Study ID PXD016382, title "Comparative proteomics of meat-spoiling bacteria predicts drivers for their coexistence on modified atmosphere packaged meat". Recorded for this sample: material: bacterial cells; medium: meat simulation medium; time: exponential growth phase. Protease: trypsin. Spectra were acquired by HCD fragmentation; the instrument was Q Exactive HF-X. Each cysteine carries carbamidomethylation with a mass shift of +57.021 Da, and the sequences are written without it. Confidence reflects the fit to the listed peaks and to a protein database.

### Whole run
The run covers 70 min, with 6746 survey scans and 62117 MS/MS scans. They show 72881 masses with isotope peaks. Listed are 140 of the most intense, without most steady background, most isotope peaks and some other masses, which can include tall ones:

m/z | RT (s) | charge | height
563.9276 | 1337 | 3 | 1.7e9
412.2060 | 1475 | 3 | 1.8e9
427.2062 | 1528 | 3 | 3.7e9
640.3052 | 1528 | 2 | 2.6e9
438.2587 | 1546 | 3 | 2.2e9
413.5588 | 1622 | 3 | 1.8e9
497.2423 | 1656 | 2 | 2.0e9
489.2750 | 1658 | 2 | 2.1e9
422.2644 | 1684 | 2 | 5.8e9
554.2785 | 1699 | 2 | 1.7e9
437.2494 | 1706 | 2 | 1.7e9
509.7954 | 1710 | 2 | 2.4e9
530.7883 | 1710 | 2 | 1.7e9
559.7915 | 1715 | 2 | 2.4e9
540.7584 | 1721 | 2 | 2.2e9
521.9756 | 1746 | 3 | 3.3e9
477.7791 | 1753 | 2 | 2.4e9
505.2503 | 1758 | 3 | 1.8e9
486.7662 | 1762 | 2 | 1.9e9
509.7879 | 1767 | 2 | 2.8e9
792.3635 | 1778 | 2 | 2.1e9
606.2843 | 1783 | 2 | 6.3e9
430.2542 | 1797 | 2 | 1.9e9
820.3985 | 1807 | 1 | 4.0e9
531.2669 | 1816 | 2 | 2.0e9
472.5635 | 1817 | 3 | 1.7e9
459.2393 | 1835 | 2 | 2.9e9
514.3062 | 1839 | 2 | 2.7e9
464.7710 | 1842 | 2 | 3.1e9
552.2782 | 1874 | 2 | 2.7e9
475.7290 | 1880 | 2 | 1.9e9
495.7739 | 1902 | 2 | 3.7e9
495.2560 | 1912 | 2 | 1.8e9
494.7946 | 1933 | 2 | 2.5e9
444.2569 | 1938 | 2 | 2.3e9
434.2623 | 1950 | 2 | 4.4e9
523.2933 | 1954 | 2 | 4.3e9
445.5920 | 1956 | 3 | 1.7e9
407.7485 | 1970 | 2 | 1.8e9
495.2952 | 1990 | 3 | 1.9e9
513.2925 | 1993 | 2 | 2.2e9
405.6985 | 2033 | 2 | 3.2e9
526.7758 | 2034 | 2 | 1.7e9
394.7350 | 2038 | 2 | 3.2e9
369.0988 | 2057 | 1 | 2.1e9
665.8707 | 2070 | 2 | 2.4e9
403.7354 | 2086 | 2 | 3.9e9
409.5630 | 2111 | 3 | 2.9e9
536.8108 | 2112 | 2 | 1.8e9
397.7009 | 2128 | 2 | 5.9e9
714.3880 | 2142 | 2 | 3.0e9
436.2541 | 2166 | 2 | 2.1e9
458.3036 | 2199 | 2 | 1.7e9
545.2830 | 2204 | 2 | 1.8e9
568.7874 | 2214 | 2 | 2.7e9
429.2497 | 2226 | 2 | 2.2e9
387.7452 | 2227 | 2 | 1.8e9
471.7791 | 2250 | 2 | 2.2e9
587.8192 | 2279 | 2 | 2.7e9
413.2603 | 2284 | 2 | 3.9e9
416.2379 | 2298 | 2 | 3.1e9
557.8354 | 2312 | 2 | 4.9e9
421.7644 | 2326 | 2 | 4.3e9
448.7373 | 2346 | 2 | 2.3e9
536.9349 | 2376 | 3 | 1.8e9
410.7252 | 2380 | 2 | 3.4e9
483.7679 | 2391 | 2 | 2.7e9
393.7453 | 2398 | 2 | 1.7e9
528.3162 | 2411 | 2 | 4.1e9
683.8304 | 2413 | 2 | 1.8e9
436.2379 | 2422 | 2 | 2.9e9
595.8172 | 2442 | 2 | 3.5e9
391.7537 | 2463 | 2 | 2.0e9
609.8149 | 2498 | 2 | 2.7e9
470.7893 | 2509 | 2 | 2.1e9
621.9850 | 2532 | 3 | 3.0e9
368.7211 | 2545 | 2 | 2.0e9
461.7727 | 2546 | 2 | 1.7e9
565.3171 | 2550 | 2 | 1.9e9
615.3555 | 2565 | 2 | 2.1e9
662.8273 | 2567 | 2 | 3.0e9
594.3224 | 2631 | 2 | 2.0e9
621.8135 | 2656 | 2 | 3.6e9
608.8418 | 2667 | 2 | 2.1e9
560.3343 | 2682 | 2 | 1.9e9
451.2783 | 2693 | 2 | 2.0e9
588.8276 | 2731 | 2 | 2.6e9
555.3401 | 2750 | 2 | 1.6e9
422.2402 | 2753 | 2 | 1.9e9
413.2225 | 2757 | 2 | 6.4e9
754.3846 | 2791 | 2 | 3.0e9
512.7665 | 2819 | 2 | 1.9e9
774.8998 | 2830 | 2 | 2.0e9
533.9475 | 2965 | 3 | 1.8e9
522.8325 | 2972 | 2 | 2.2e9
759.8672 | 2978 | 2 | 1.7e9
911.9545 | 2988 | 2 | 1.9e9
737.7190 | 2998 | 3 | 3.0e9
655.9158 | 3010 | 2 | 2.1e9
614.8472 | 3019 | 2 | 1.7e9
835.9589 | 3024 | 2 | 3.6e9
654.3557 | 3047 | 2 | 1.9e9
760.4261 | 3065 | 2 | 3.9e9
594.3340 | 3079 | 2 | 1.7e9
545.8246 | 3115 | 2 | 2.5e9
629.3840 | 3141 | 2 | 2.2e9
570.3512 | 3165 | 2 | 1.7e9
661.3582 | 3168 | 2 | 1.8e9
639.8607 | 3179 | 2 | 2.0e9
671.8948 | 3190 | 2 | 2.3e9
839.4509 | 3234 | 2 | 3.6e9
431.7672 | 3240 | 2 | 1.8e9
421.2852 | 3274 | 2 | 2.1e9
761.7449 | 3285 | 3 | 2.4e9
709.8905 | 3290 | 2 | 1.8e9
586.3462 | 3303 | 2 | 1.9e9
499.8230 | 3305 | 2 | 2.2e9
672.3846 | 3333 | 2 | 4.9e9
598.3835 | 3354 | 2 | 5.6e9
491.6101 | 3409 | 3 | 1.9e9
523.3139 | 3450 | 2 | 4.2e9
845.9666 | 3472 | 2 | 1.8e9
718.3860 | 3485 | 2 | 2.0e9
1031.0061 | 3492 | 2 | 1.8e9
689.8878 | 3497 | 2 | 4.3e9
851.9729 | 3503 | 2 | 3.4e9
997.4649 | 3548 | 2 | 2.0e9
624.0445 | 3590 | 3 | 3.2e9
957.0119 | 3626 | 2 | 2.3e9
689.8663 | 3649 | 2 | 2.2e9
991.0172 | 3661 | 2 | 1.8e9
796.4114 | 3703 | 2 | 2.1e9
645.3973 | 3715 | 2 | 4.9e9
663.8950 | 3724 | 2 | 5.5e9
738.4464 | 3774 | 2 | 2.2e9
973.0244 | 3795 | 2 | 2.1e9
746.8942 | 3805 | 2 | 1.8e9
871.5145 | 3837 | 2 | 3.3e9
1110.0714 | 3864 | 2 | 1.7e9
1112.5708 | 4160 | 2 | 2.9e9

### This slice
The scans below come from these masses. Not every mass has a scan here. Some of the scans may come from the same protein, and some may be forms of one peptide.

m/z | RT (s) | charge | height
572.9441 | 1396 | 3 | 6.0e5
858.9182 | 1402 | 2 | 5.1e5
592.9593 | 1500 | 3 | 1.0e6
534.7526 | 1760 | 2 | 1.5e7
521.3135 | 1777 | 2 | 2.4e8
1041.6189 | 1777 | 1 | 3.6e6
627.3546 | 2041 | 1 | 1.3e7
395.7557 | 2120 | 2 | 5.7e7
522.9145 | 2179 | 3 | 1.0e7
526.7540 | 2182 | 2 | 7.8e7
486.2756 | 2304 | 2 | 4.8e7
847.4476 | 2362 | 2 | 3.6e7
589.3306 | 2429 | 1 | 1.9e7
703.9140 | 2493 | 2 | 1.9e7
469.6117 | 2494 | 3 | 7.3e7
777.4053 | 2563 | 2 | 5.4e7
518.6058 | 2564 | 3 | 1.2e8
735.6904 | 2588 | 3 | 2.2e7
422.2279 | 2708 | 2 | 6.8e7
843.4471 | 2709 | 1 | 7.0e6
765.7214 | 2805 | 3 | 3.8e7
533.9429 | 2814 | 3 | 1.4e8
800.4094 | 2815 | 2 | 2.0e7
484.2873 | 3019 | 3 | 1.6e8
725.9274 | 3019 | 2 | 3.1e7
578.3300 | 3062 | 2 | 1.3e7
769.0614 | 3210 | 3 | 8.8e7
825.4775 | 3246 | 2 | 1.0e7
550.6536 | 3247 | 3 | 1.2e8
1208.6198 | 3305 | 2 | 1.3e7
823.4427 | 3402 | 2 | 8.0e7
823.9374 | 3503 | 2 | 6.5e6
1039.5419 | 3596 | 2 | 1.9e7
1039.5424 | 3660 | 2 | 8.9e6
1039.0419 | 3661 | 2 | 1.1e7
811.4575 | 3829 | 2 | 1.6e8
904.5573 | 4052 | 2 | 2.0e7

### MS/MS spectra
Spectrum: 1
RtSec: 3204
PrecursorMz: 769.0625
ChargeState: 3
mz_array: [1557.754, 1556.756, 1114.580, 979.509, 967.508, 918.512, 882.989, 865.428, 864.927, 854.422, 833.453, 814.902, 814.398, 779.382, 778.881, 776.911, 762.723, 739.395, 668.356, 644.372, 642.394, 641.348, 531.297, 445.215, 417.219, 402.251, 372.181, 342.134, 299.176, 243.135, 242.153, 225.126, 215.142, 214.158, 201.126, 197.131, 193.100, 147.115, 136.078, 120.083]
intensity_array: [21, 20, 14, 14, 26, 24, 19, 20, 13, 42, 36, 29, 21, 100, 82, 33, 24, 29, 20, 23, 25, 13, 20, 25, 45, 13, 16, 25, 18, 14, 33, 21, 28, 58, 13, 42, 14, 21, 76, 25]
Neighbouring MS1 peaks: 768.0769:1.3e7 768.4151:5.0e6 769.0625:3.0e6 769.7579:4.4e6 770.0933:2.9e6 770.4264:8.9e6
Assignments: {"402.251": "y3 +LNR", "531.297": "y4 +E", "668.356": "y5 +H", "739.395": "y6 +A", "854.422": "y7 +D", "967.508": "y8 +I", "1114.580": "y9 +F", "1556.756": "y13", "778.881": "y13^2", "814.398": "y14^2 +A", "864.927": "y15^2 +T", "242.153": "b2 +QL", "299.176": "b3 +G", "225.126": "b2-17", "445.215": "b4-17", "214.158": "a2", "762.723": "prec-17^3", "197.131": "internal IT-18", "215.142": "internal IT", "243.135": "internal EL", "342.134": "internal PED", "120.083": "imm(F)", "136.078": "imm(Y)", "779.382": "y13^2 isotope", "814.902": "y14^2 isotope", "865.428": "y15^2 isotope", "1557.754": "y13 isotope"}
Top hit: QLGYITAPEDTFIDAHELNR as its M+2 isotope
ID confidence: 99%
Could also be: -

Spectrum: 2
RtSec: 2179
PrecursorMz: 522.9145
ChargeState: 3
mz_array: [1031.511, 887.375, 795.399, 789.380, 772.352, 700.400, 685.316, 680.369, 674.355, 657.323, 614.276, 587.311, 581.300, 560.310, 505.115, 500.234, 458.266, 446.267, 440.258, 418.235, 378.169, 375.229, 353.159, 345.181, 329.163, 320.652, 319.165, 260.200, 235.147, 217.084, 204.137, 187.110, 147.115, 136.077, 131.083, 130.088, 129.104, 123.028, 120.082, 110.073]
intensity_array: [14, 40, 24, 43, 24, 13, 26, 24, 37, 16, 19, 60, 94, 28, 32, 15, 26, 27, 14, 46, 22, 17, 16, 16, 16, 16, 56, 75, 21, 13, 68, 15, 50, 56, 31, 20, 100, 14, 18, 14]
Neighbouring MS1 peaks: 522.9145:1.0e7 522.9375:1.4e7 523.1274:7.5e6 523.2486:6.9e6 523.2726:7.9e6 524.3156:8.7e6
Assignments: {"147.115": "y1 +K", "204.137": "y2 +G", "319.165": "y3 +D", "418.235": "y4 +V", "581.300": "y5 +Y", "680.369": "y6 +V", "795.399": "y7 +D", "353.159": "b4", "500.234": "b5 +F", "614.276": "b6 +N", "685.316": "b7 +A", "772.352": "b8 +S", "887.375": "b9 +D", "129.104": "y1-18", "130.088": "y1-17", "187.110": "y2-17", "131.083": "a2", "657.323": "a7", "378.169": "internal DVY", "110.073": "imm(H)", "120.082": "imm(F)", "136.077": "imm(Y)"}
Top hit: SAGHFNASDVYVDGK
ID confidence: 90%
Could also be: -

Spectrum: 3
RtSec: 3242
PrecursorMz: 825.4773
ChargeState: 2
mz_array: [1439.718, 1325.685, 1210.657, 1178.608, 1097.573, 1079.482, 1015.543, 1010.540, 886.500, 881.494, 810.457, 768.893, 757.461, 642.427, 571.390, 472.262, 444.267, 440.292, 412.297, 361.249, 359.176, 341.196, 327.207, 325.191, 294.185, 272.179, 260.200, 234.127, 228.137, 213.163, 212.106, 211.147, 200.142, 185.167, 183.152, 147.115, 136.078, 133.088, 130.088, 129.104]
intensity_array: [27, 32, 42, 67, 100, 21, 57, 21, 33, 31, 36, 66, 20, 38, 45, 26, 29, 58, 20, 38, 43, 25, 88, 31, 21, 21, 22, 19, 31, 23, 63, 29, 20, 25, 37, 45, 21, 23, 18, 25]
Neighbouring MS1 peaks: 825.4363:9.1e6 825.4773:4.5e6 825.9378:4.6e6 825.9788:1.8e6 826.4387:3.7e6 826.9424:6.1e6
Assignments: {"147.115": "y1 +K", "341.196": "y3 +HG", "810.457": "y8", "881.494": "y9 +A", "1010.540": "y10 +E", "1097.573": "y11 +S", "1210.657": "y12 +L", "213.163": "b2 +VI", "327.207": "b3 +N", "440.292": "b4 +L", "129.104": "y1-18", "130.088": "y1-17", "185.167": "a2", "412.297": "a4"}
Top hit: VINLLSEAGAEVIHGK
ID confidence: 99%
Could also be: -
Likely interfering peptide: LPNFYEEDAPITIK/2 at m/z 825.44, with b2 211.147, y2 260.200, b3 325.191, y3 361.249, b4 472.262, y5 571.390, y6 642.427, y8 886.500, y9 1015.543, b9 1079.482, y10 1178.608, y11 1325.685, y12 1439.718

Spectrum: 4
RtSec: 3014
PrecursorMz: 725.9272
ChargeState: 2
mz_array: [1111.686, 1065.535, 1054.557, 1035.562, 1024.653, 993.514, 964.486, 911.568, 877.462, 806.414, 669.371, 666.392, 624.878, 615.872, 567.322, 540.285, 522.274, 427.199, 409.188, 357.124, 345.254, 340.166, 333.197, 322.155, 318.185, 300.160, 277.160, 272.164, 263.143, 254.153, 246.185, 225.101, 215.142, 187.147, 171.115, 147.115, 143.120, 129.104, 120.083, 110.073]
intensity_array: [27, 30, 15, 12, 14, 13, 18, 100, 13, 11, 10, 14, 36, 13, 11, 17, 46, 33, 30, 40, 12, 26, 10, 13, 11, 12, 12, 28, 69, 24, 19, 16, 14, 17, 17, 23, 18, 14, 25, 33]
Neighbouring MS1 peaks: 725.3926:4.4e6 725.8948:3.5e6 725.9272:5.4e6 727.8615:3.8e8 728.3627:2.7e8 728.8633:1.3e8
Assignments: {"147.115": "y1 +K", "246.185": "y2 +V", "345.254": "y3 +V", "911.568": "y9", "1024.653": "y10 +I", "1111.686": "y11 +S", "624.878": "y12^2 +H", "340.166": "b3 +TTH", "427.199": "b4 +S", "540.285": "b5 +I", "993.514": "b10", "129.104": "y1-18", "615.872": "y12-18^2", "666.392": "y13-18^2", "322.155": "b3-18", "409.188": "b4-18", "522.274": "b5-18", "225.101": "internal HS", "300.160": "internal DAL", "567.322": "internal PDALGI", "110.073": "imm(H)"}
Top hit: TTHSIPDALGIVVK
ID confidence: 99%
Could also be: -
Likely interfering peptide: GITITSAATTAEWK/2 at m/z 725.39, with b2 171.115, b3 272.164, y2 333.197, y7 806.414, y9 964.486, y10 1065.535

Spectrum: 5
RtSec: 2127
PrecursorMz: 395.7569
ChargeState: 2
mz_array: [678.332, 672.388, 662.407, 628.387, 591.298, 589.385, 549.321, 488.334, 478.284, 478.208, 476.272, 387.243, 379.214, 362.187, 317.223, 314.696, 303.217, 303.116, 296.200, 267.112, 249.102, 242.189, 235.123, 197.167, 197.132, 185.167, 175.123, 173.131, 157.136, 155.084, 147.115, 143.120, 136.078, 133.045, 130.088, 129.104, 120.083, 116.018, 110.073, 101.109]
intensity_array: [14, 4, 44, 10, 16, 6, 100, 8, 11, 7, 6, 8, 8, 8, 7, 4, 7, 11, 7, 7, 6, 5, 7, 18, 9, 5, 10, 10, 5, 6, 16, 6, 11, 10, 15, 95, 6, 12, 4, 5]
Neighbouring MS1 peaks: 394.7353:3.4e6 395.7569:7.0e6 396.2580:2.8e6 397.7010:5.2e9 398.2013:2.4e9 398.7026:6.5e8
Assignments: {"175.123": "y1 +R", "379.214": "y3 +FG", "478.284": "y4 +V", "549.321": "y5 +A", "662.407": "y6 +I", "242.189": "b2 +KI", "362.187": "y3-17", "296.200": "b3-17", "101.109": "a1", "387.243": "prec-17^2", "120.083": "imm(F)"}
Top hit: KIAVFGR
ID confidence: 99%
Could also be: -

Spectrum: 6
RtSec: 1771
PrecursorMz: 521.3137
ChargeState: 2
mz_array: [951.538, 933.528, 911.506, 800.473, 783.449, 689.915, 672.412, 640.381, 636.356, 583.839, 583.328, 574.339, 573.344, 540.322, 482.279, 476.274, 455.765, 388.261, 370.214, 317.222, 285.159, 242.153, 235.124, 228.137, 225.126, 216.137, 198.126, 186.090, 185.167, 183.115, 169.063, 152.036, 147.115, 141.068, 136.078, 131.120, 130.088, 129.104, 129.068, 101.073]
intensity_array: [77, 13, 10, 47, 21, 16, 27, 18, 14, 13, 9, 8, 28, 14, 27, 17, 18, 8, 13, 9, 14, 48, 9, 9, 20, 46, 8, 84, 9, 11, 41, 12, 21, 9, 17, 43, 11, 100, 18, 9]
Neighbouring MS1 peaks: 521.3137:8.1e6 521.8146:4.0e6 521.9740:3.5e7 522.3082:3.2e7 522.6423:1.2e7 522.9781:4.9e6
Assignments: {"147.115": "y1 +K", "317.222": "y3 +AV", "388.261": "y4 +A", "573.344": "y6 +AN", "672.412": "y7 +V", "800.473": "y8 +Q", "242.153": "b2 +LQ", "370.214": "b3 +Q", "540.322": "b5 +VA", "129.104": "y1-18", "130.088": "y1-17", "783.449": "y8-17", "911.506": "y9-17", "225.126": "b2-17", "636.356": "b6-18", "101.073": "imm(Q)"}
Top hit: LQQVANAAVK
ID confidence: 99%
Could also be: -
Likely interfering peptide: GQVLSKPGTITPHTK/3 at m/z 521.97, with b2 186.090, b3 285.159, y4 482.279, y5 583.328, y9 951.538

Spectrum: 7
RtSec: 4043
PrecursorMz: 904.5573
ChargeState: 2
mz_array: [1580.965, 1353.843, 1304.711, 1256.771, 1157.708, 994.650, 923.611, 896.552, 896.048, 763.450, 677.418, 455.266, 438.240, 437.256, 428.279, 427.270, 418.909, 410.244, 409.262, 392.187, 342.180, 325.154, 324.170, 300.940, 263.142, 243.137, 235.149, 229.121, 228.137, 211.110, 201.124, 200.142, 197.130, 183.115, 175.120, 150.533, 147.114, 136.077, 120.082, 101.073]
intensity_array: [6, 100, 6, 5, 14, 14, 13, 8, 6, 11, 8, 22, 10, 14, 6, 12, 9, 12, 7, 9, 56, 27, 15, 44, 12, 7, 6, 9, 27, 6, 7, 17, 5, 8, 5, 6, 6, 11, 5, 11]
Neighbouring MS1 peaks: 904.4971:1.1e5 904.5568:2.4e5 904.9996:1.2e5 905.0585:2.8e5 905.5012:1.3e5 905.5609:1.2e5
Assignments: {"175.120": "y1 +R", "923.611": "y9", "994.650": "y10 +A", "1157.708": "y11 +Y", "1256.771": "y12 +V", "1353.843": "y13 +P", "677.418": "y13^2", "1580.965": "y15 +NI", "228.137": "b2 +QV", "342.180": "b3 +N", "455.266": "b4 +I", "211.110": "b2-17", "324.170": "b3-18", "325.154": "b3-17", "437.256": "b4-18", "438.240": "b4-17", "101.073": "a1", "200.142": "a2", "427.270": "a4", "896.048": "prec-17^2", "197.130": "internal PV", "263.142": "internal VY", "136.077": "imm(Y)", "896.552": "prec-17^2 isotope"}
Top hit: QVNIPVYAGPLALALIR
ID confidence: 99%
Could also be: -

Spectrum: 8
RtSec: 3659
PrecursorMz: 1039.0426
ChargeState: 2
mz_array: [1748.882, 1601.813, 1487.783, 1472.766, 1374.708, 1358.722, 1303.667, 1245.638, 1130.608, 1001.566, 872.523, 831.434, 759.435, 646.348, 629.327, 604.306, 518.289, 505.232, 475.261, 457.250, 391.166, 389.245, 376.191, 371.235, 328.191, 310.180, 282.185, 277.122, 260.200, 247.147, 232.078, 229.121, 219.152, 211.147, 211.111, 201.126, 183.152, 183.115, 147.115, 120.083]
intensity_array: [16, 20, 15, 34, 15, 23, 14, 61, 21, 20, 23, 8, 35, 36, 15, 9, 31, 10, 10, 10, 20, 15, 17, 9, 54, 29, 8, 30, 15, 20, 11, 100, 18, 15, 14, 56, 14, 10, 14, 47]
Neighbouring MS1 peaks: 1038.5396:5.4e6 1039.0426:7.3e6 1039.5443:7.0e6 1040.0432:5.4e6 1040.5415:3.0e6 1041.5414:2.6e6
Assignments: {"147.115": "y1 +K", "260.200": "y2 +L", "389.245": "y3 +E", "518.289": "y4 +E", "646.348": "y5 +Q", "759.435": "y6 +L", "872.523": "y7 +L", "1001.566": "y8 +E", "1130.608": "y9 +E", "1245.638": "y10 +D", "1358.722": "y11 +L", "1472.766": "y12 +N", "1601.813": "y13 +E", "1748.882": "y14 +F", "229.121": "b2 +EV", "328.191": "b3 +V", "475.261": "b4 +F", "604.306": "b5 +E", "831.434": "b7 +NL", "371.235": "y3-18", "629.327": "y5-17", "211.111": "b2-18", "310.180": "b3-18", "457.250": "b4-18", "201.126": "a2", "219.152": "internal VF-28", "247.147": "internal VF", "277.122": "internal FE", "376.191": "internal VFE", "391.166": "internal FEN", "120.083": "imm(F)"}
Top hit: EVVFENLDEELLQEELK as its M+1 isotope
ID confidence: 90%
Could also be: -

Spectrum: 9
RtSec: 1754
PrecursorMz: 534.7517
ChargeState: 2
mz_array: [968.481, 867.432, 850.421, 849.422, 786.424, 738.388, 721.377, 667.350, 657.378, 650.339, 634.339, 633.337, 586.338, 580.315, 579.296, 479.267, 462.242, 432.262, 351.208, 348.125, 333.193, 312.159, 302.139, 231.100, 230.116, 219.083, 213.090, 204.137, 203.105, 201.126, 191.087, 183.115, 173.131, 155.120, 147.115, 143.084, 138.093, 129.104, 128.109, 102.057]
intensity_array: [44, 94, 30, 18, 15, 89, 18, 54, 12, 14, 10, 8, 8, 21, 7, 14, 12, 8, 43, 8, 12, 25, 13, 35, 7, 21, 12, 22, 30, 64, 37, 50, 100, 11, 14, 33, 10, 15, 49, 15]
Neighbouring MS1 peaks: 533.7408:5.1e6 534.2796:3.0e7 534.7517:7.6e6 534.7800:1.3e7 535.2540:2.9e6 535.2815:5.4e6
Assignments: {"333.193": "y3 +TGR", "432.262": "y4 +V", "579.296": "y5 +M[Oxidation]", "650.339": "y6 +A", "721.377": "y7 +A", "850.421": "y8 +E", "219.083": "b2 +SM", "348.125": "b3 +E", "586.338": "y6-64", "657.378": "y7-64", "786.424": "y8-64", "191.087": "a2", "102.057": "imm(E)"}
Top hit: SMEAAM[Oxidation]VTGR
ID confidence: 90%
Could also be: -
Likely interfering peptide: VTEASTQFGK/2 at m/z 534.28, with y1 147.115, b2 201.126, y2 204.137, y3 351.208, y4 479.267, y5 580.315, y6 667.350, y7 738.388, y8 867.432, y9 968.481

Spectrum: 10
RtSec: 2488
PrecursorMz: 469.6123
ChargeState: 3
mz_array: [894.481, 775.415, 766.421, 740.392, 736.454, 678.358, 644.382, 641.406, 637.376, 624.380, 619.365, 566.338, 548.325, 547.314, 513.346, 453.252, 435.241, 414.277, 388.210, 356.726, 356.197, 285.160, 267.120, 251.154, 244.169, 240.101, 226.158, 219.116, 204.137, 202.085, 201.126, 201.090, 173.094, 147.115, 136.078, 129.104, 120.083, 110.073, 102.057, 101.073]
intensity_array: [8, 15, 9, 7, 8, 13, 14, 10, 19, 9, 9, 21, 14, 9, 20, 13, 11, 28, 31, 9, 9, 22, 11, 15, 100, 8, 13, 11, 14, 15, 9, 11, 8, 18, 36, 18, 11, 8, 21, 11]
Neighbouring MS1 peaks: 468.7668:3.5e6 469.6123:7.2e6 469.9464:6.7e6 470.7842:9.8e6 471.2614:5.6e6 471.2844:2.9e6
Assignments: {"147.115": "y1 +K", "244.169": "y2 +P", "414.277": "y4 +GI", "513.346": "y5 +V", "641.406": "y6 +Q", "251.154": "b2 +IH", "453.252": "b4 +TT", "566.338": "b5 +L", "637.376": "b6 +A", "766.421": "b7 +E", "894.481": "b8 +Q", "129.104": "y1-18", "226.158": "y2-18", "624.380": "y6-17", "435.241": "b4-18", "548.325": "b5-18", "619.365": "b6-18", "173.094": "internal AE-28", "201.090": "internal AE", "285.160": "internal QVG", "101.073": "imm(Q)", "102.057": "imm(E)", "110.073": "imm(H)"}
Top hit: IHTTLAEQVGIPK
ID confidence: 99%
Could also be: -

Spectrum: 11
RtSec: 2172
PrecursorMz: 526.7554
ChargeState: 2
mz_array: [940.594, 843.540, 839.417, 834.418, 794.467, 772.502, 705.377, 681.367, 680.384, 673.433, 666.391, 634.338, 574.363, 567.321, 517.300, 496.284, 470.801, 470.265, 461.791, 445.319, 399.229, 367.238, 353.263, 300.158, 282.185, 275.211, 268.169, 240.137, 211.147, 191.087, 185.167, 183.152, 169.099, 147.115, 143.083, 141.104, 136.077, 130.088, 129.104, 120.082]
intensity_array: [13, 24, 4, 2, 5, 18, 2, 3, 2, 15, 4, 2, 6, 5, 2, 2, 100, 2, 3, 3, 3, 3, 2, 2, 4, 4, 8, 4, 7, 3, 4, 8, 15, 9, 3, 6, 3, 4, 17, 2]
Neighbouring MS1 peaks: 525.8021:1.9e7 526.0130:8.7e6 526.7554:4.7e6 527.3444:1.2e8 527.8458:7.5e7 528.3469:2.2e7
Relative to scan 9, this peptide measures about 15.99 Da lighter. Shifted by that mass: that scan's y6 to 634.338, y7 to 705.377, y8 to 834.418.
Assignments: {"634.338": "y6", "705.377": "y7 +A", "834.418": "y8 +E", "191.087": "a2"}
Top hit: SMEAAMVTGR
ID confidence: 90%
Could also be: -

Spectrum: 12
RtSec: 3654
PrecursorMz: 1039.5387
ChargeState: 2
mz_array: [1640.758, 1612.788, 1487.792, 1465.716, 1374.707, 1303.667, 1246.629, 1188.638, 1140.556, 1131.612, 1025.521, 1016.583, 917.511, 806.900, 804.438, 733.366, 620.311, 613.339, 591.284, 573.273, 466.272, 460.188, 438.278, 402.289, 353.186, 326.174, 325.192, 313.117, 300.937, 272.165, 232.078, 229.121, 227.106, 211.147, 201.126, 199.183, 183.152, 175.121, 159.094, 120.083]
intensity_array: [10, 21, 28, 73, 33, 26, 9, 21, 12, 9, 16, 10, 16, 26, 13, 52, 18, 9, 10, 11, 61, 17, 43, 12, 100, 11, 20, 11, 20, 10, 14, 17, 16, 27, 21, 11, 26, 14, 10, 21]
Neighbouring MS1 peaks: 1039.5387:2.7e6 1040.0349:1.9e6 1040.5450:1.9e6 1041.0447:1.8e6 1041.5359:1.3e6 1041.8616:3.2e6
Assignments: {"175.121": "y1 +R", "620.311": "y6", "804.438": "y8 +AL", "917.511": "y9 +L", "1016.583": "y10 +V", "1131.612": "y11 +D", "1188.638": "y12 +G", "1303.667": "y13 +N[Deamidated]", "1374.707": "y14 +A", "1487.792": "y15 +L", "591.284": "b5", "313.117": "b3-18", "460.188": "b4-18", "573.273": "b5-18", "120.083": "imm(F)"}
Top hit: ENSFILAN[Deamidated]GDVLALTADSAR
ID confidence: 90%
Could also be: -

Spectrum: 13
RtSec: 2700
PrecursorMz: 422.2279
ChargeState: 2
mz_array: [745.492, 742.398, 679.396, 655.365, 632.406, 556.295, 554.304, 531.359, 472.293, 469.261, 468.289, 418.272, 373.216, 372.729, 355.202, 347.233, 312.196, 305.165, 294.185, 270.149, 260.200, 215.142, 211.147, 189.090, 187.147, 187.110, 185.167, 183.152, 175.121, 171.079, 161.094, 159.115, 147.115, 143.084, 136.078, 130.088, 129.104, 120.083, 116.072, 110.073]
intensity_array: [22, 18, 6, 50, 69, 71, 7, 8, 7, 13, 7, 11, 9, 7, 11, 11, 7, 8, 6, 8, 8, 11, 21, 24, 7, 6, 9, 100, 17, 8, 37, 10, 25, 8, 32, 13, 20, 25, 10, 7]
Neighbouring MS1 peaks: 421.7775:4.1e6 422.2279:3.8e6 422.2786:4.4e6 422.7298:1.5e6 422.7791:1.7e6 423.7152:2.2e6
Assignments: {"175.121": "y1 +R", "469.261": "y3 +FF", "556.295": "y4 +S", "655.365": "y5 +V", "742.398": "y6 +S", "189.090": "b2 +TS", "305.165": "y2-17", "171.079": "b2-18", "270.149": "b3-18", "161.094": "a2", "120.083": "imm(F)"}
Top hit: TSVSFFR
ID confidence: 99%
Could also be: -
Likely interfering peptide: PITLASIK/2 at m/z 421.78, with y1 147.115, b2 211.147, y2 260.200, b3 312.196, y3 347.233, y4 418.272, y5 531.359, y6 632.406, y7 745.492

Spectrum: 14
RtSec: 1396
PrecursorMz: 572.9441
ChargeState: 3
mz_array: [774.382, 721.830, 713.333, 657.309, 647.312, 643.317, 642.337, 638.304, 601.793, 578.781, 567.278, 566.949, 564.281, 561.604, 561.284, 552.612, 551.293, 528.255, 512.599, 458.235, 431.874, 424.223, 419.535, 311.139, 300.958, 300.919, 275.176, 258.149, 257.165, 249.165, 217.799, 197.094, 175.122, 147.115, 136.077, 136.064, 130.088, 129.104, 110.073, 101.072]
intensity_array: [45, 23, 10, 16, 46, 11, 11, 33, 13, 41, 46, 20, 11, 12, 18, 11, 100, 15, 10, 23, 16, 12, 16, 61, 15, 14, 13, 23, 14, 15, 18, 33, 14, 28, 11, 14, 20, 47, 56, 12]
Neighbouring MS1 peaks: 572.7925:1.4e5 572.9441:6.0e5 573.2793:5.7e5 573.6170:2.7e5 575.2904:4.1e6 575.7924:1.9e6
Assignments: {"147.115": "y1 +K", "275.176": "y2 +Q", "774.382": "y7", "528.255": "y10^2 +SGH", "578.781": "y11^2 +T", "647.312": "y12^2 +H", "197.094": "b2 +VN[Ammonia-loss]", "311.139": "b3 +N", "424.223": "b4 +I", "561.284": "b5 +H", "657.309": "b13^2", "721.830": "b14^2 +E", "129.104": "y1-18", "130.088": "y1-17", "257.165": "y2-18", "258.149": "y2-17", "642.337": "y5-18", "643.317": "y5-17", "638.304": "y12-18^2", "566.949": "prec-18^3", "567.278": "prec-17^3", "101.072": "imm(Q)", "110.073": "imm(H)"}
Top hit: VN[Ammonia-loss]NIHTSGHGGQQEQK
ID confidence: 55%
Could also be: VNN[Ammonia-loss]IHTSGHGGQQEQK, probability 15%
The peaks do not settle the modification site.

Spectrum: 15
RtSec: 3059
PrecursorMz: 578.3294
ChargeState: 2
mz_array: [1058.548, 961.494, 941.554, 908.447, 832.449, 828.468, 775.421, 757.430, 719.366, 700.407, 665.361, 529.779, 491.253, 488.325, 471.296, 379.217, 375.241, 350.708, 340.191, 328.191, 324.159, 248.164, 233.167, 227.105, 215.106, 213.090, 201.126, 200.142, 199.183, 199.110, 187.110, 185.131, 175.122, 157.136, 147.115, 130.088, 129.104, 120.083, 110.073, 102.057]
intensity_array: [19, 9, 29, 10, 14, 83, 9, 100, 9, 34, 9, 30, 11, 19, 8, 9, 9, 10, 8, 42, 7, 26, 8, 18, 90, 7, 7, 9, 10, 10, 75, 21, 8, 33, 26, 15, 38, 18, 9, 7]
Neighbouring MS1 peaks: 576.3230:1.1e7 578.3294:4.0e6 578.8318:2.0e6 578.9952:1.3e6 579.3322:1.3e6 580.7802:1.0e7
Assignments: {"175.122": "y1 +R", "375.241": "y3 +LS", "488.325": "y4 +I", "700.407": "y6 +PD", "350.708": "y6^2", "757.430": "y7 +G", "379.217": "y7^2", "828.468": "y8 +A", "941.554": "y9 +L", "215.106": "b2 +DV", "328.191": "b3 +L", "471.296": "y4-17", "187.110": "a2", "157.136": "internal LA-28", "185.131": "internal LA", "201.126": "internal LS", "213.090": "internal PD"}
Top hit: DVLAGPDILSR
ID confidence: 99%
Could also be: -

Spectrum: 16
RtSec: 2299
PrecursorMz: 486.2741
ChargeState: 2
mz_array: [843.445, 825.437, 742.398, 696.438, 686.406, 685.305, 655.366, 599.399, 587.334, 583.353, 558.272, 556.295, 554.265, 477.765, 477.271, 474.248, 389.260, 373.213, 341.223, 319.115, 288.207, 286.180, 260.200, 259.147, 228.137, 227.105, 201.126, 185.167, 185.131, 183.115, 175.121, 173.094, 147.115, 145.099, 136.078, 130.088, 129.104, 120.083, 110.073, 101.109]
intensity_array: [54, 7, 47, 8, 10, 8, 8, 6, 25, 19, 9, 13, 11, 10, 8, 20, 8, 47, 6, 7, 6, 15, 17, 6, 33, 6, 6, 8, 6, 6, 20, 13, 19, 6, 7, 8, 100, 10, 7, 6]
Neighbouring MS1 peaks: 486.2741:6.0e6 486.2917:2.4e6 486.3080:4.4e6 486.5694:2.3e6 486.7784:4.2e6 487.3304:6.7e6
Against scan 13, the neutral mass is about 128.09 Da heavier. Shared peaks include scan 13's y1, y4, y5 and y6.
Assignments: {"175.121": "y1 +R", "556.295": "y4 +SFF", "655.366": "y5 +V", "742.398": "y6 +S", "843.445": "y7 +T", "825.437": "y7-18", "101.109": "a1", "477.271": "prec-18^2", "477.765": "prec-17^2", "120.083": "imm(F)"}
Top hit: KTSVSFFR
ID confidence: 99%
Could also be: -
Likely interfering peptide: KFIPIPEK/2 at m/z 486.31, with y1 147.115, y3 373.213, b3 389.260, y5 583.353, b5 599.399, y6 696.438

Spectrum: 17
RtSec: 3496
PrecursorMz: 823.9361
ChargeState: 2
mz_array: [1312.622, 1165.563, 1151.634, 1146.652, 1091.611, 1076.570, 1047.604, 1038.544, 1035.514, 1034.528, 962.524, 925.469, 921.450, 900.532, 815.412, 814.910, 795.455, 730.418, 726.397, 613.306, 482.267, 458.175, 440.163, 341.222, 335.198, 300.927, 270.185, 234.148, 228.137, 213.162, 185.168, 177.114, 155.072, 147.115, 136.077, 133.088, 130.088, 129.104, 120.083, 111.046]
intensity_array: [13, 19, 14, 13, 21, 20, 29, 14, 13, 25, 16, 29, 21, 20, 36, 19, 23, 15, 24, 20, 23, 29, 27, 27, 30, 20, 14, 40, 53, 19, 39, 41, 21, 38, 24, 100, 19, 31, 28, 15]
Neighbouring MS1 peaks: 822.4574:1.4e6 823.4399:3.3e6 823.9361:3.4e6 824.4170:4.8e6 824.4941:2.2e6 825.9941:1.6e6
Assignments: {"147.115": "y1 +K", "730.418": "y8", "900.532": "y10 +GI", "1047.604": "y11 +F", "1146.652": "y12 +V", "129.104": "y1-18", "130.088": "y1-17", "1312.622": "b14-18", "815.412": "prec-17^2", "228.137": "internal GIG", "341.222": "internal IGGL", "120.083": "imm(F)"}
Top hit: NN[Deamidated]EAAVFGIGGLGEIGK
ID confidence: 30%
Could also be: N[Deamidated]NEAAVFGIGGLGEIGK, probability 30%
The peaks do not settle the modification site.

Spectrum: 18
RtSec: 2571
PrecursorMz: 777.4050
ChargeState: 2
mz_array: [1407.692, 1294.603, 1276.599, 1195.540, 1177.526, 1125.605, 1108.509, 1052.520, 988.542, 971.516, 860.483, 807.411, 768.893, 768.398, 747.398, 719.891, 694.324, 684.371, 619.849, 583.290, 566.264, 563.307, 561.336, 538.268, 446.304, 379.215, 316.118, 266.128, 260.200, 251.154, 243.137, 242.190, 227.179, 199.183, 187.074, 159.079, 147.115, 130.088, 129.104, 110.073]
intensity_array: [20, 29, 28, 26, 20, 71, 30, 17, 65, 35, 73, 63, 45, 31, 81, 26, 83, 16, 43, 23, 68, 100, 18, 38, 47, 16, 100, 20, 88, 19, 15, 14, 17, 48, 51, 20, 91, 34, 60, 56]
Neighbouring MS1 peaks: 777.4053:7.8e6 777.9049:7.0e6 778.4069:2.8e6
Assignments: {"147.115": "y1 +K", "260.200": "y2 +L", "446.304": "y4 +SV", "561.336": "y5 +D", "747.398": "y7 +GE", "860.483": "y8 +I", "988.542": "y9 +Q", "1125.605": "y10 +H", "563.307": "y10^2", "619.849": "y11^2 +L", "684.371": "y12^2 +E", "719.891": "y13^2 +A", "187.074": "b2 +DA", "316.118": "b3 +E", "566.264": "b5 +LH", "694.324": "b6 +Q", "807.411": "b7 +I", "1108.509": "b10 +GED", "1195.540": "b11 +S", "1294.603": "b12 +V", "1407.692": "b13 +L", "129.104": "y1-18", "130.088": "y1-17", "242.190": "y2-18", "971.516": "y9-17", "1177.526": "b11-18", "1276.599": "b12-18", "159.079": "a2", "538.268": "a5", "768.398": "prec-18^2", "768.893": "prec-17^2", "243.137": "internal EL", "251.154": "internal LH", "266.128": "internal HQ", "379.215": "internal LHQ", "110.073": "imm(H)"}
Top hit: DAELHQIGEDSVLK
ID confidence: 99%
Could also be: -

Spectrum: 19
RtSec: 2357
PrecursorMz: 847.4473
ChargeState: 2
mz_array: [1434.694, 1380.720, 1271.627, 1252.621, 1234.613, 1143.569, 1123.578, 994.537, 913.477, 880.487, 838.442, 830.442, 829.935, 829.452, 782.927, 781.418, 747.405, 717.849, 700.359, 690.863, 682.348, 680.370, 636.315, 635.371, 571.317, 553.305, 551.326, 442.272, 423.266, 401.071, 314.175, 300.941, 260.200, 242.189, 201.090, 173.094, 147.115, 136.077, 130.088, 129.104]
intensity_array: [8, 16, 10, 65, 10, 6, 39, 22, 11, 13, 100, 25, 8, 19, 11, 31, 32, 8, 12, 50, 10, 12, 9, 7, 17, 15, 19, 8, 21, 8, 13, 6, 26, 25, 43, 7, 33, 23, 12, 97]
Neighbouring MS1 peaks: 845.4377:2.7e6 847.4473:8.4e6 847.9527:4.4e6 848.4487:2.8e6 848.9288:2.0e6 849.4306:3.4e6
Assignments: {"147.115": "y1 +K", "260.200": "y2 +I", "423.266": "y3 +Y", "551.326": "y4 +Q", "680.370": "y5 +E", "781.418": "y6 +T", "880.487": "y7 +V", "994.537": "y8 +N", "1123.578": "y9 +E", "1252.621": "y10 +E", "1380.720": "y11 +K", "690.863": "y11^2", "747.405": "y12^2 +L", "782.927": "y13^2 +A", "201.090": "b2 +EA", "314.175": "b3 +L", "442.272": "b4 +K", "571.317": "b5 +E", "700.359": "b6 +E", "913.477": "b8 +NV", "1143.569": "b10 +TE", "1271.627": "b11 +Q", "636.315": "b11^2", "1434.694": "b12 +Y", "717.849": "b12^2", "129.104": "y1-18", "130.088": "y1-17", "242.189": "y2-18", "1234.613": "y10-18", "553.305": "b5-18", "682.348": "b6-18", "173.094": "a2", "838.442": "prec-18^2", "136.077": "imm(Y)"}
Top hit: EALKEENVTEQYIK
ID confidence: 99%
Could also be: -

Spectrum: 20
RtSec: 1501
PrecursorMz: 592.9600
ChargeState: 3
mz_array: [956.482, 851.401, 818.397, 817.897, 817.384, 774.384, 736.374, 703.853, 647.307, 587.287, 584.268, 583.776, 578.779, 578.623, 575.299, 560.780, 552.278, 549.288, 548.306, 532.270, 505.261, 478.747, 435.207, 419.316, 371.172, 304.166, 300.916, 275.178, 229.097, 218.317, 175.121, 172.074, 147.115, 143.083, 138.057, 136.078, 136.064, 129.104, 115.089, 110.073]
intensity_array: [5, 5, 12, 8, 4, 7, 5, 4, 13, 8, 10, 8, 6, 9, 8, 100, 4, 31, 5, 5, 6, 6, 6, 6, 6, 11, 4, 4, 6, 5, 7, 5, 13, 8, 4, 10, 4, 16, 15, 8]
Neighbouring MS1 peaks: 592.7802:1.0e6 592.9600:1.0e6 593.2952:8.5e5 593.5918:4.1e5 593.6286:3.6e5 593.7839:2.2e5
Assignments: {"147.115": "y1 +K", "275.178": "y2 +Q", "774.384": "y7", "578.779": "y11^2", "647.307": "y12^2 +H", "703.853": "y13^2 +I", "817.897": "y15^2 +NN", "143.083": "b1 +[Carbamyl]-V", "371.172": "b3 +NN", "129.104": "y1-18", "115.089": "a1", "587.287": "prec-17^3", "110.073": "imm(H)", "818.397": "y15^2 isotope"}
Top hit: [Carbamyl]-VNNIHTSGHGGQQEQK
ID confidence: 40%
Could also be: -

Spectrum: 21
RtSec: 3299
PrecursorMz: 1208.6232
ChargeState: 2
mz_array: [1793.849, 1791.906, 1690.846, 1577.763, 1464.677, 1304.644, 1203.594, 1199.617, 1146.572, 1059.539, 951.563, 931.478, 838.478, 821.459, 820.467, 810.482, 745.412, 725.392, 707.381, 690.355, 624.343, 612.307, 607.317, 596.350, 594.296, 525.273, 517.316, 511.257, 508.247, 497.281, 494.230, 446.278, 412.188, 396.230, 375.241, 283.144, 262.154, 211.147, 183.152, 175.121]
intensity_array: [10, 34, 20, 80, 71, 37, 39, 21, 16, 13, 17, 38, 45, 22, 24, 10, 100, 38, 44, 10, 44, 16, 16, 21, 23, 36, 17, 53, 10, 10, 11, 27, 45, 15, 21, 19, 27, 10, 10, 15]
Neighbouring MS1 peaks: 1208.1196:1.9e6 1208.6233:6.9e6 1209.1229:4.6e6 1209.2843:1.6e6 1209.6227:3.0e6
Assignments: {"175.121": "y1 +R", "262.154": "y2 +S", "375.241": "y3 +L", "446.278": "y4 +A", "517.316": "y5 +A", "745.412": "y7 +PM", "931.478": "y9 +GE", "1059.539": "y10 +Q", "1146.572": "y11 +S", "1203.594": "y12 +G", "1304.644": "y13 +T", "1464.677": "y14 +C", "1577.763": "y15 +L", "1690.846": "y16 +I", "1791.906": "y17 +T", "211.147": "b2 +LP", "396.230": "b4 +AN", "525.273": "b5 +E", "624.343": "b6 +V", "725.392": "b7 +T", "838.478": "b8 +I", "951.563": "b9 +L", "508.247": "b5-17", "607.317": "b6-17", "707.381": "b7-18", "820.467": "b8-18", "183.152": "a2", "497.281": "a5", "596.350": "a6", "810.482": "a8", "1199.617": "prec-17^2", "283.144": "internal PAN", "412.188": "internal PANE", "511.257": "internal PANEV", "612.307": "internal PANEVT"}
Top hit: LPANEVTILCTGSQGEPMAALSR as its M+1 isotope
ID confidence: 99%
Could also be: -

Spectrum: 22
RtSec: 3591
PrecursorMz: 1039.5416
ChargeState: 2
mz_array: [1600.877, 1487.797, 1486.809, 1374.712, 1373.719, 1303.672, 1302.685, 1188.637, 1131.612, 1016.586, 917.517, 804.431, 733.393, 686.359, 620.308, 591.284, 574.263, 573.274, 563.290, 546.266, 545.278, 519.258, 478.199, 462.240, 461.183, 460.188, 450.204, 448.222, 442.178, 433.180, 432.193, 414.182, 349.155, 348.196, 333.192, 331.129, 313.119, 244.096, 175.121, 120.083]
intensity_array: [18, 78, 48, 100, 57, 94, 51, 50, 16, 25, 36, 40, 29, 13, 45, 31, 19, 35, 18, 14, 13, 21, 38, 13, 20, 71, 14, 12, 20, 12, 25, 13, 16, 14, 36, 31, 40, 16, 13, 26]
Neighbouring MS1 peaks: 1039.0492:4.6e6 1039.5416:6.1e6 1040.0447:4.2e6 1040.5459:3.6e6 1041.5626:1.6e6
The same precursor as scan 12. The peaks in common include that scan's y8, y9, y10, y11, y12, y13, y14 and y15.
Assignments: {"175.121": "y1 +R", "333.192": "y3 +SA", "448.222": "y4 +D", "519.258": "y5 +A", "620.308": "y6 +T", "733.393": "y7 +L", "804.431": "y8 +A", "917.517": "y9 +L", "1016.586": "y10 +V", "1131.612": "y11 +D", "1188.637": "y12 +G", "1303.672": "y13 +N[Deamidated]", "1374.712": "y14 +A", "1487.797": "y15 +L", "1600.877": "y16 +I", "244.096": "b2 +EN", "331.129": "b3 +S", "478.199": "b4 +F", "591.284": "b5 +I", "313.119": "b3-18", "460.188": "b4-18", "573.274": "b5-18", "574.263": "b5-17", "686.359": "b6-18", "450.204": "a4", "563.290": "a5", "348.196": "internal SFI", "349.155": "internal NSF", "462.240": "internal NSFI", "120.083": "imm(F)"}
Top hit: ENSFILAN[Deamidated]GDVLALTADSAR
ID confidence: 90%
Could also be: -

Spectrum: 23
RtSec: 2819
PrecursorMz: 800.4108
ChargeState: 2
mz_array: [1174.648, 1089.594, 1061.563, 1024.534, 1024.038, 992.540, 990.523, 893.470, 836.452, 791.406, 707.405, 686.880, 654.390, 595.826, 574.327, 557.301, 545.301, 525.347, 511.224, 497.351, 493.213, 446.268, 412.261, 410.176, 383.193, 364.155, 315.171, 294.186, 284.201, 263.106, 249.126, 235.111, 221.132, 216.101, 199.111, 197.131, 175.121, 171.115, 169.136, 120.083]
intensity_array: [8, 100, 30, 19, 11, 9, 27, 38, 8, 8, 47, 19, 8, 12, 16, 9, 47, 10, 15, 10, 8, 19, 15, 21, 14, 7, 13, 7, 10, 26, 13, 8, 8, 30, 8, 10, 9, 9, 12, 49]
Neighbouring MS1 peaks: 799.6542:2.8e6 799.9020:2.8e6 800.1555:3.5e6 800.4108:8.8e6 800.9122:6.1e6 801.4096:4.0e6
Assignments: {"175.121": "y1 +R", "707.405": "y6", "836.452": "y7 +E", "893.470": "y8 +G", "992.540": "y9 +V", "1089.594": "y10 +P", "545.301": "y10^2", "595.826": "y11^2 +T", "263.106": "b2 +FD", "410.176": "b3 +F", "511.224": "b4 +T", "493.213": "b4-18", "235.111": "a2", "791.406": "prec-18^2", "169.136": "internal PV-28", "171.115": "internal TP-28", "197.131": "internal PV", "199.111": "internal TP", "221.132": "internal FT-28", "249.126": "internal FT", "364.155": "internal DFT", "120.083": "imm(F)"}
Top hit: FDFTPVGEPANLHR
ID confidence: 99%
Could also be: -

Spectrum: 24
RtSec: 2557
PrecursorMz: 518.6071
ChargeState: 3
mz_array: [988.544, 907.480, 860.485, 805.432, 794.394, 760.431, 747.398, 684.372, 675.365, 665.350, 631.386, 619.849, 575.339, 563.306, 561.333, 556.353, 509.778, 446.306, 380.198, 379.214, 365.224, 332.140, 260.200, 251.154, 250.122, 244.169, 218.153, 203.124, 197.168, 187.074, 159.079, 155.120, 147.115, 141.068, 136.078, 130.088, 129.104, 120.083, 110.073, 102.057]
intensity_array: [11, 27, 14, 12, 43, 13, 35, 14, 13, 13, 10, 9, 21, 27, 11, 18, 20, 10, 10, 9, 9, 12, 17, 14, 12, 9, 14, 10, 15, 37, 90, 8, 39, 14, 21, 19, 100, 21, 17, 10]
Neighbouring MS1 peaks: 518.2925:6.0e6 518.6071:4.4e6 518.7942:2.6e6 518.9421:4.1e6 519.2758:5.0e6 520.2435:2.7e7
The same neutral mass as scan 18, at another charge and at about the same time. The peaks in common include scan 18's y4, y5, y7, y8, y9, y10^2, y11^2 and y12^2.
Assignments: {"147.115": "y1 +K", "260.200": "y2 +L", "446.306": "y4 +SV", "561.333": "y5 +D", "747.398": "y7 +GE", "860.485": "y8 +I", "988.544": "y9 +Q", "563.306": "y10^2 +H", "619.849": "y11^2 +L", "684.372": "y12^2 +E", "187.074": "b2 +DA", "129.104": "y1-18", "130.088": "y1-17", "675.365": "y12-18^2", "159.079": "a2", "251.154": "internal LH", "379.214": "internal LHQ", "380.198": "internal ELH", "102.057": "imm(E)", "110.073": "imm(H)"}
Top hit: DAELHQIGEDSVLK
ID confidence: 99%
Could also be: -
Likely interfering peptide: KIEWNFAK/2 at m/z 518.29, with y2 218.153, y3 365.224, y5 665.350, y6 794.394, y7 907.480

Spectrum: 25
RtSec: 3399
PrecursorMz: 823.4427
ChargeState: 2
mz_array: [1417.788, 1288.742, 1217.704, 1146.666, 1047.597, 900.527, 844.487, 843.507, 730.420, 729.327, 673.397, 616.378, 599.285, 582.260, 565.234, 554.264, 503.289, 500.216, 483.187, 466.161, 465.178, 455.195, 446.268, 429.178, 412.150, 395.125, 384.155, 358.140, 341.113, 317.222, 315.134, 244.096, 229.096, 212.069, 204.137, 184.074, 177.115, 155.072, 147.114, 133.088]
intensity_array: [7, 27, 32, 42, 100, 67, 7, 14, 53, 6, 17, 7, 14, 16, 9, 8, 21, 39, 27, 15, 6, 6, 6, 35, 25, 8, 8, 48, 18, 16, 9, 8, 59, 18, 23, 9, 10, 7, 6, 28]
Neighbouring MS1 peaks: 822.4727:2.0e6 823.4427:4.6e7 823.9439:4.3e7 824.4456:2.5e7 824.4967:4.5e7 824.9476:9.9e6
Assignments: {"147.114": "y1 +K", "204.137": "y2 +G", "317.222": "y3 +I", "446.268": "y4 +E", "503.289": "y5 +G", "616.378": "y6 +L", "673.397": "y7 +G", "730.420": "y8 +G", "843.507": "y9 +I", "900.527": "y10 +G", "1047.597": "y11 +F", "1146.666": "y12 +V", "1217.704": "y13 +A", "1288.742": "y14 +A", "1417.788": "y15 +E", "229.096": "b2 +NN", "358.140": "b3 +E", "429.178": "b4 +A", "500.216": "b5 +A", "599.285": "b6 +V", "212.069": "b2-17", "341.113": "b3-17", "412.150": "b4-17", "483.187": "b5-17", "582.260": "b6-17", "729.327": "b7-17", "244.096": "internal NE", "315.134": "internal NEA"}
Top hit: NNEAAVFGIGGLGEIGK
ID confidence: 99%
Could also be: -

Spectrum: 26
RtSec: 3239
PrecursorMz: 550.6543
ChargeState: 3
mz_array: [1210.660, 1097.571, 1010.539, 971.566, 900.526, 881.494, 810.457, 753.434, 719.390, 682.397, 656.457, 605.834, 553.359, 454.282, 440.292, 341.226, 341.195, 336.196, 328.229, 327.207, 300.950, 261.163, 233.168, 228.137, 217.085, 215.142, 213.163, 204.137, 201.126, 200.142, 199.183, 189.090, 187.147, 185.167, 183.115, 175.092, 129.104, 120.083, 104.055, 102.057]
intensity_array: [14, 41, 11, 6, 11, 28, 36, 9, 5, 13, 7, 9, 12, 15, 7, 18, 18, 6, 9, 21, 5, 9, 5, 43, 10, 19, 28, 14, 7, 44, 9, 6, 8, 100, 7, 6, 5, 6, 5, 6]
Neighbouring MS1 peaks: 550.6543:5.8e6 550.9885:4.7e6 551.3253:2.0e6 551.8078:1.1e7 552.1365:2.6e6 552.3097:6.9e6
The same neutral mass as scan 3, in a different charge state and at about the same time. Recurring here: scan 3's b3, b4, y3, y8, y9, y10, y11 and y12.
Assignments: {"204.137": "y2 +GK", "341.195": "y3 +H", "454.282": "y4 +I", "682.397": "y6 +EV", "753.434": "y7 +A", "810.457": "y8 +G", "881.494": "y9 +A", "1010.539": "y10 +E", "1097.571": "y11 +S", "1210.660": "y12 +L", "605.834": "y12^2", "719.390": "y14^2 +NL", "213.163": "b2 +VI", "327.207": "b3 +N", "440.292": "b4 +L", "129.104": "y1-18", "185.167": "a2", "183.115": "internal LS-18", "189.090": "internal SE-28", "200.142": "internal IN-28", "201.126": "internal LS", "217.085": "internal SE", "228.137": "internal IN", "102.057": "imm(E)"}
Top hit: VINLLSEAGAEVIHGK
ID confidence: 99%
Could also be: -

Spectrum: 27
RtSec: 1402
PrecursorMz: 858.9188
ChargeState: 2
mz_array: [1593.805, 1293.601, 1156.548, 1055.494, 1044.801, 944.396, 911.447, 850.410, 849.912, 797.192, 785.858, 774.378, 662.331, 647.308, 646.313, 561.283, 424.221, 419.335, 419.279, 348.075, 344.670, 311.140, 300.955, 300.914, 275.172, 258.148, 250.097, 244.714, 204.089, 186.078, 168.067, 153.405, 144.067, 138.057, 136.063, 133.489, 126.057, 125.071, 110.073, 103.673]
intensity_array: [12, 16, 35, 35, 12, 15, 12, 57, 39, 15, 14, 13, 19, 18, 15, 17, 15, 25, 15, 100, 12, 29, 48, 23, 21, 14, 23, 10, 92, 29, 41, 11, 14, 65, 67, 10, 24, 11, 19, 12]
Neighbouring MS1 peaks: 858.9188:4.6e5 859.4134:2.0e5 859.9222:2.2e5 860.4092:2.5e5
Assignments: {"275.172": "y2 +QK", "774.378": "y7", "911.447": "y8 +H", "1055.494": "y10 +SG", "1156.548": "y11 +T", "1293.601": "y12 +H", "647.308": "y12^2", "311.140": "b3 +VN[Ammonia-loss]N", "424.221": "b4 +I", "561.283": "b5 +H", "662.331": "b6 +T", "785.858": "b15^2", "258.148": "y2-17", "849.912": "prec-18^2", "850.410": "prec-17^2", "110.073": "imm(H)"}
Top hit: VN[Ammonia-loss]NIHTSGHGGQQEQK
ID confidence: 40%
Could also be: VNN[Ammonia-loss]IHTSGHGGQQEQK, probability 35%
The peaks do not settle the modification site.

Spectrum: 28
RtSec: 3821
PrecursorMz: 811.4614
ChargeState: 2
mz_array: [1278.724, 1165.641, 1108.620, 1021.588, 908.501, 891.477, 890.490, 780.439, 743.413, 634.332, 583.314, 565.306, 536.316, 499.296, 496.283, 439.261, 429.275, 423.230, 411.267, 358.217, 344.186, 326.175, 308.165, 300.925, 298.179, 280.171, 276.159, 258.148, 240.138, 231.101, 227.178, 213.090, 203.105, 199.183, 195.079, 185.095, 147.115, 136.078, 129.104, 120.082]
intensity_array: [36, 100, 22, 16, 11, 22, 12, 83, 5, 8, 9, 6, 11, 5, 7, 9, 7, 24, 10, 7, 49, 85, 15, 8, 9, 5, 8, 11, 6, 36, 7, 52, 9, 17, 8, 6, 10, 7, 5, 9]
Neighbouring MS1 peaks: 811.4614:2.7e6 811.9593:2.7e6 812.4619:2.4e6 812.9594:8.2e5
Assignments: {"147.115": "y1 +K", "276.159": "y2 +E", "423.230": "y3 +F", "536.316": "y4 +L", "780.439": "y6 +PF", "908.501": "y7 +Q", "1021.588": "y8 +L", "1108.620": "y9 +S", "1165.641": "y10 +G", "1278.724": "y11 +I", "231.101": "b2 +ET", "344.186": "b3 +I", "129.104": "y1-18", "258.148": "y2-18", "890.490": "y7-18", "891.477": "y7-17", "213.090": "b2-18", "326.175": "b3-18", "439.261": "b4-18", "496.283": "b5-18", "203.105": "a2", "199.183": "internal II-28", "227.178": "internal II", "358.217": "internal PFL", "634.332": "internal PFLFE", "120.082": "imm(F)"}
Top hit: ETIIGSLQPFLFEK
ID confidence: 90%
Could also be: -

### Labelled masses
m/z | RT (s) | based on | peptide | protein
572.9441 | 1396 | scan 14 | VN[Ammonia-loss]NIHTSGHGGQQEQK (uncertain) | rnj, if the peptide is right
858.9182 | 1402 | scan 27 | VN[Ammonia-loss]NIHTSGHGGQQEQK (only a guess) | rnj, if the peptide is right
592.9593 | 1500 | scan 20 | [Carbamyl]-VNNIHTSGHGGQQEQK (only a guess) | rnj, if the peptide is right
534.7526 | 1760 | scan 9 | SMEAAM[Oxidation]VTGR | rnj
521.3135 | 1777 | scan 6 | LQQVANAAVK | rnj
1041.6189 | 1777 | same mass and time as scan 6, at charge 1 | LQQVANAAVK | rnj
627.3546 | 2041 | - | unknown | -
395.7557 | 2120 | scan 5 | KIAVFGR | rnj
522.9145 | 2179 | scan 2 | SAGHFNASDVYVDGK | rnj
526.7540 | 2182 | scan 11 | SMEAAMVTGR | rnj
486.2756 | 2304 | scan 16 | KTSVSFFR | rnj
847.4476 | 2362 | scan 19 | EALKEENVTEQYIK | rnj
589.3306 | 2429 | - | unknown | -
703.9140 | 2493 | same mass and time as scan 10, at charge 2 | IHTTLAEQVGIPK | rnj
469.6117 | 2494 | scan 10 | IHTTLAEQVGIPK | rnj
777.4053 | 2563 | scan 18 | DAELHQIGEDSVLK | rnj
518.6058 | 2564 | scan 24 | DAELHQIGEDSVLK | rnj
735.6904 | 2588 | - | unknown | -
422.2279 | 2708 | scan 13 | TSVSFFR | rnj
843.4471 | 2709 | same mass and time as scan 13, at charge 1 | TSVSFFR | rnj
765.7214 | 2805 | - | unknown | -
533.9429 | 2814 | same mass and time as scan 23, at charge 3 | FDFTPVGEPANLHR | rnj
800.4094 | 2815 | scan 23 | FDFTPVGEPANLHR | rnj
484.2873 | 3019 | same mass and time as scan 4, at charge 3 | TTHSIPDALGIVVK | rnj
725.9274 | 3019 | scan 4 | TTHSIPDALGIVVK | rnj
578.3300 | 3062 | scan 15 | DVLAGPDILSR | rnj
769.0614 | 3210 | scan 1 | QLGYITAPEDTFIDAHELNR as its M+2 isotope | rnj
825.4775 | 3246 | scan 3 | VINLLSEAGAEVIHGK | rnj
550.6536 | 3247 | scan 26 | VINLLSEAGAEVIHGK | rnj
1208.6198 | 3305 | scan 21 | LPANEVTILCTGSQGEPMAALSR as its M+1 isotope | rnj
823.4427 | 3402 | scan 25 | NNEAAVFGIGGLGEIGK | rnj
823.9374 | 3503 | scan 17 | NN[Deamidated]EAAVFGIGGLGEIGK (only a guess) | rnj, if the peptide is right
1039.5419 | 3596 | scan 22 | ENSFILAN[Deamidated]GDVLALTADSAR | rnj
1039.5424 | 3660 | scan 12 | ENSFILAN[Deamidated]GDVLALTADSAR | rnj
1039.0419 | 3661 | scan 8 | EVVFENLDEELLQEELK as its M+1 isotope | mutS
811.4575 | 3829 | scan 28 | ETIIGSLQPFLFEK | rnj
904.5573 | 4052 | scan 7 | QVNIPVYAGPLALALIR | rnj

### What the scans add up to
- Scans 1, 2, 3, 4, 5, 6, 7, 9, 10, 11, 12, 13, 15, 16, 18, 19, 21, 22, 23, 24, 25, 26 and 28: 19 peptides of Ribonuclease J (rnj, A0A2R8A0Y3). These scans cover residues 7-23, 90-106, 117-130, 133-154, 168-181, 239-248, 252-311, 345-360, 399-446, 480-490 and 515-542 of its 556 residues. Scans 14, 17, 20 and 27 may belong here too.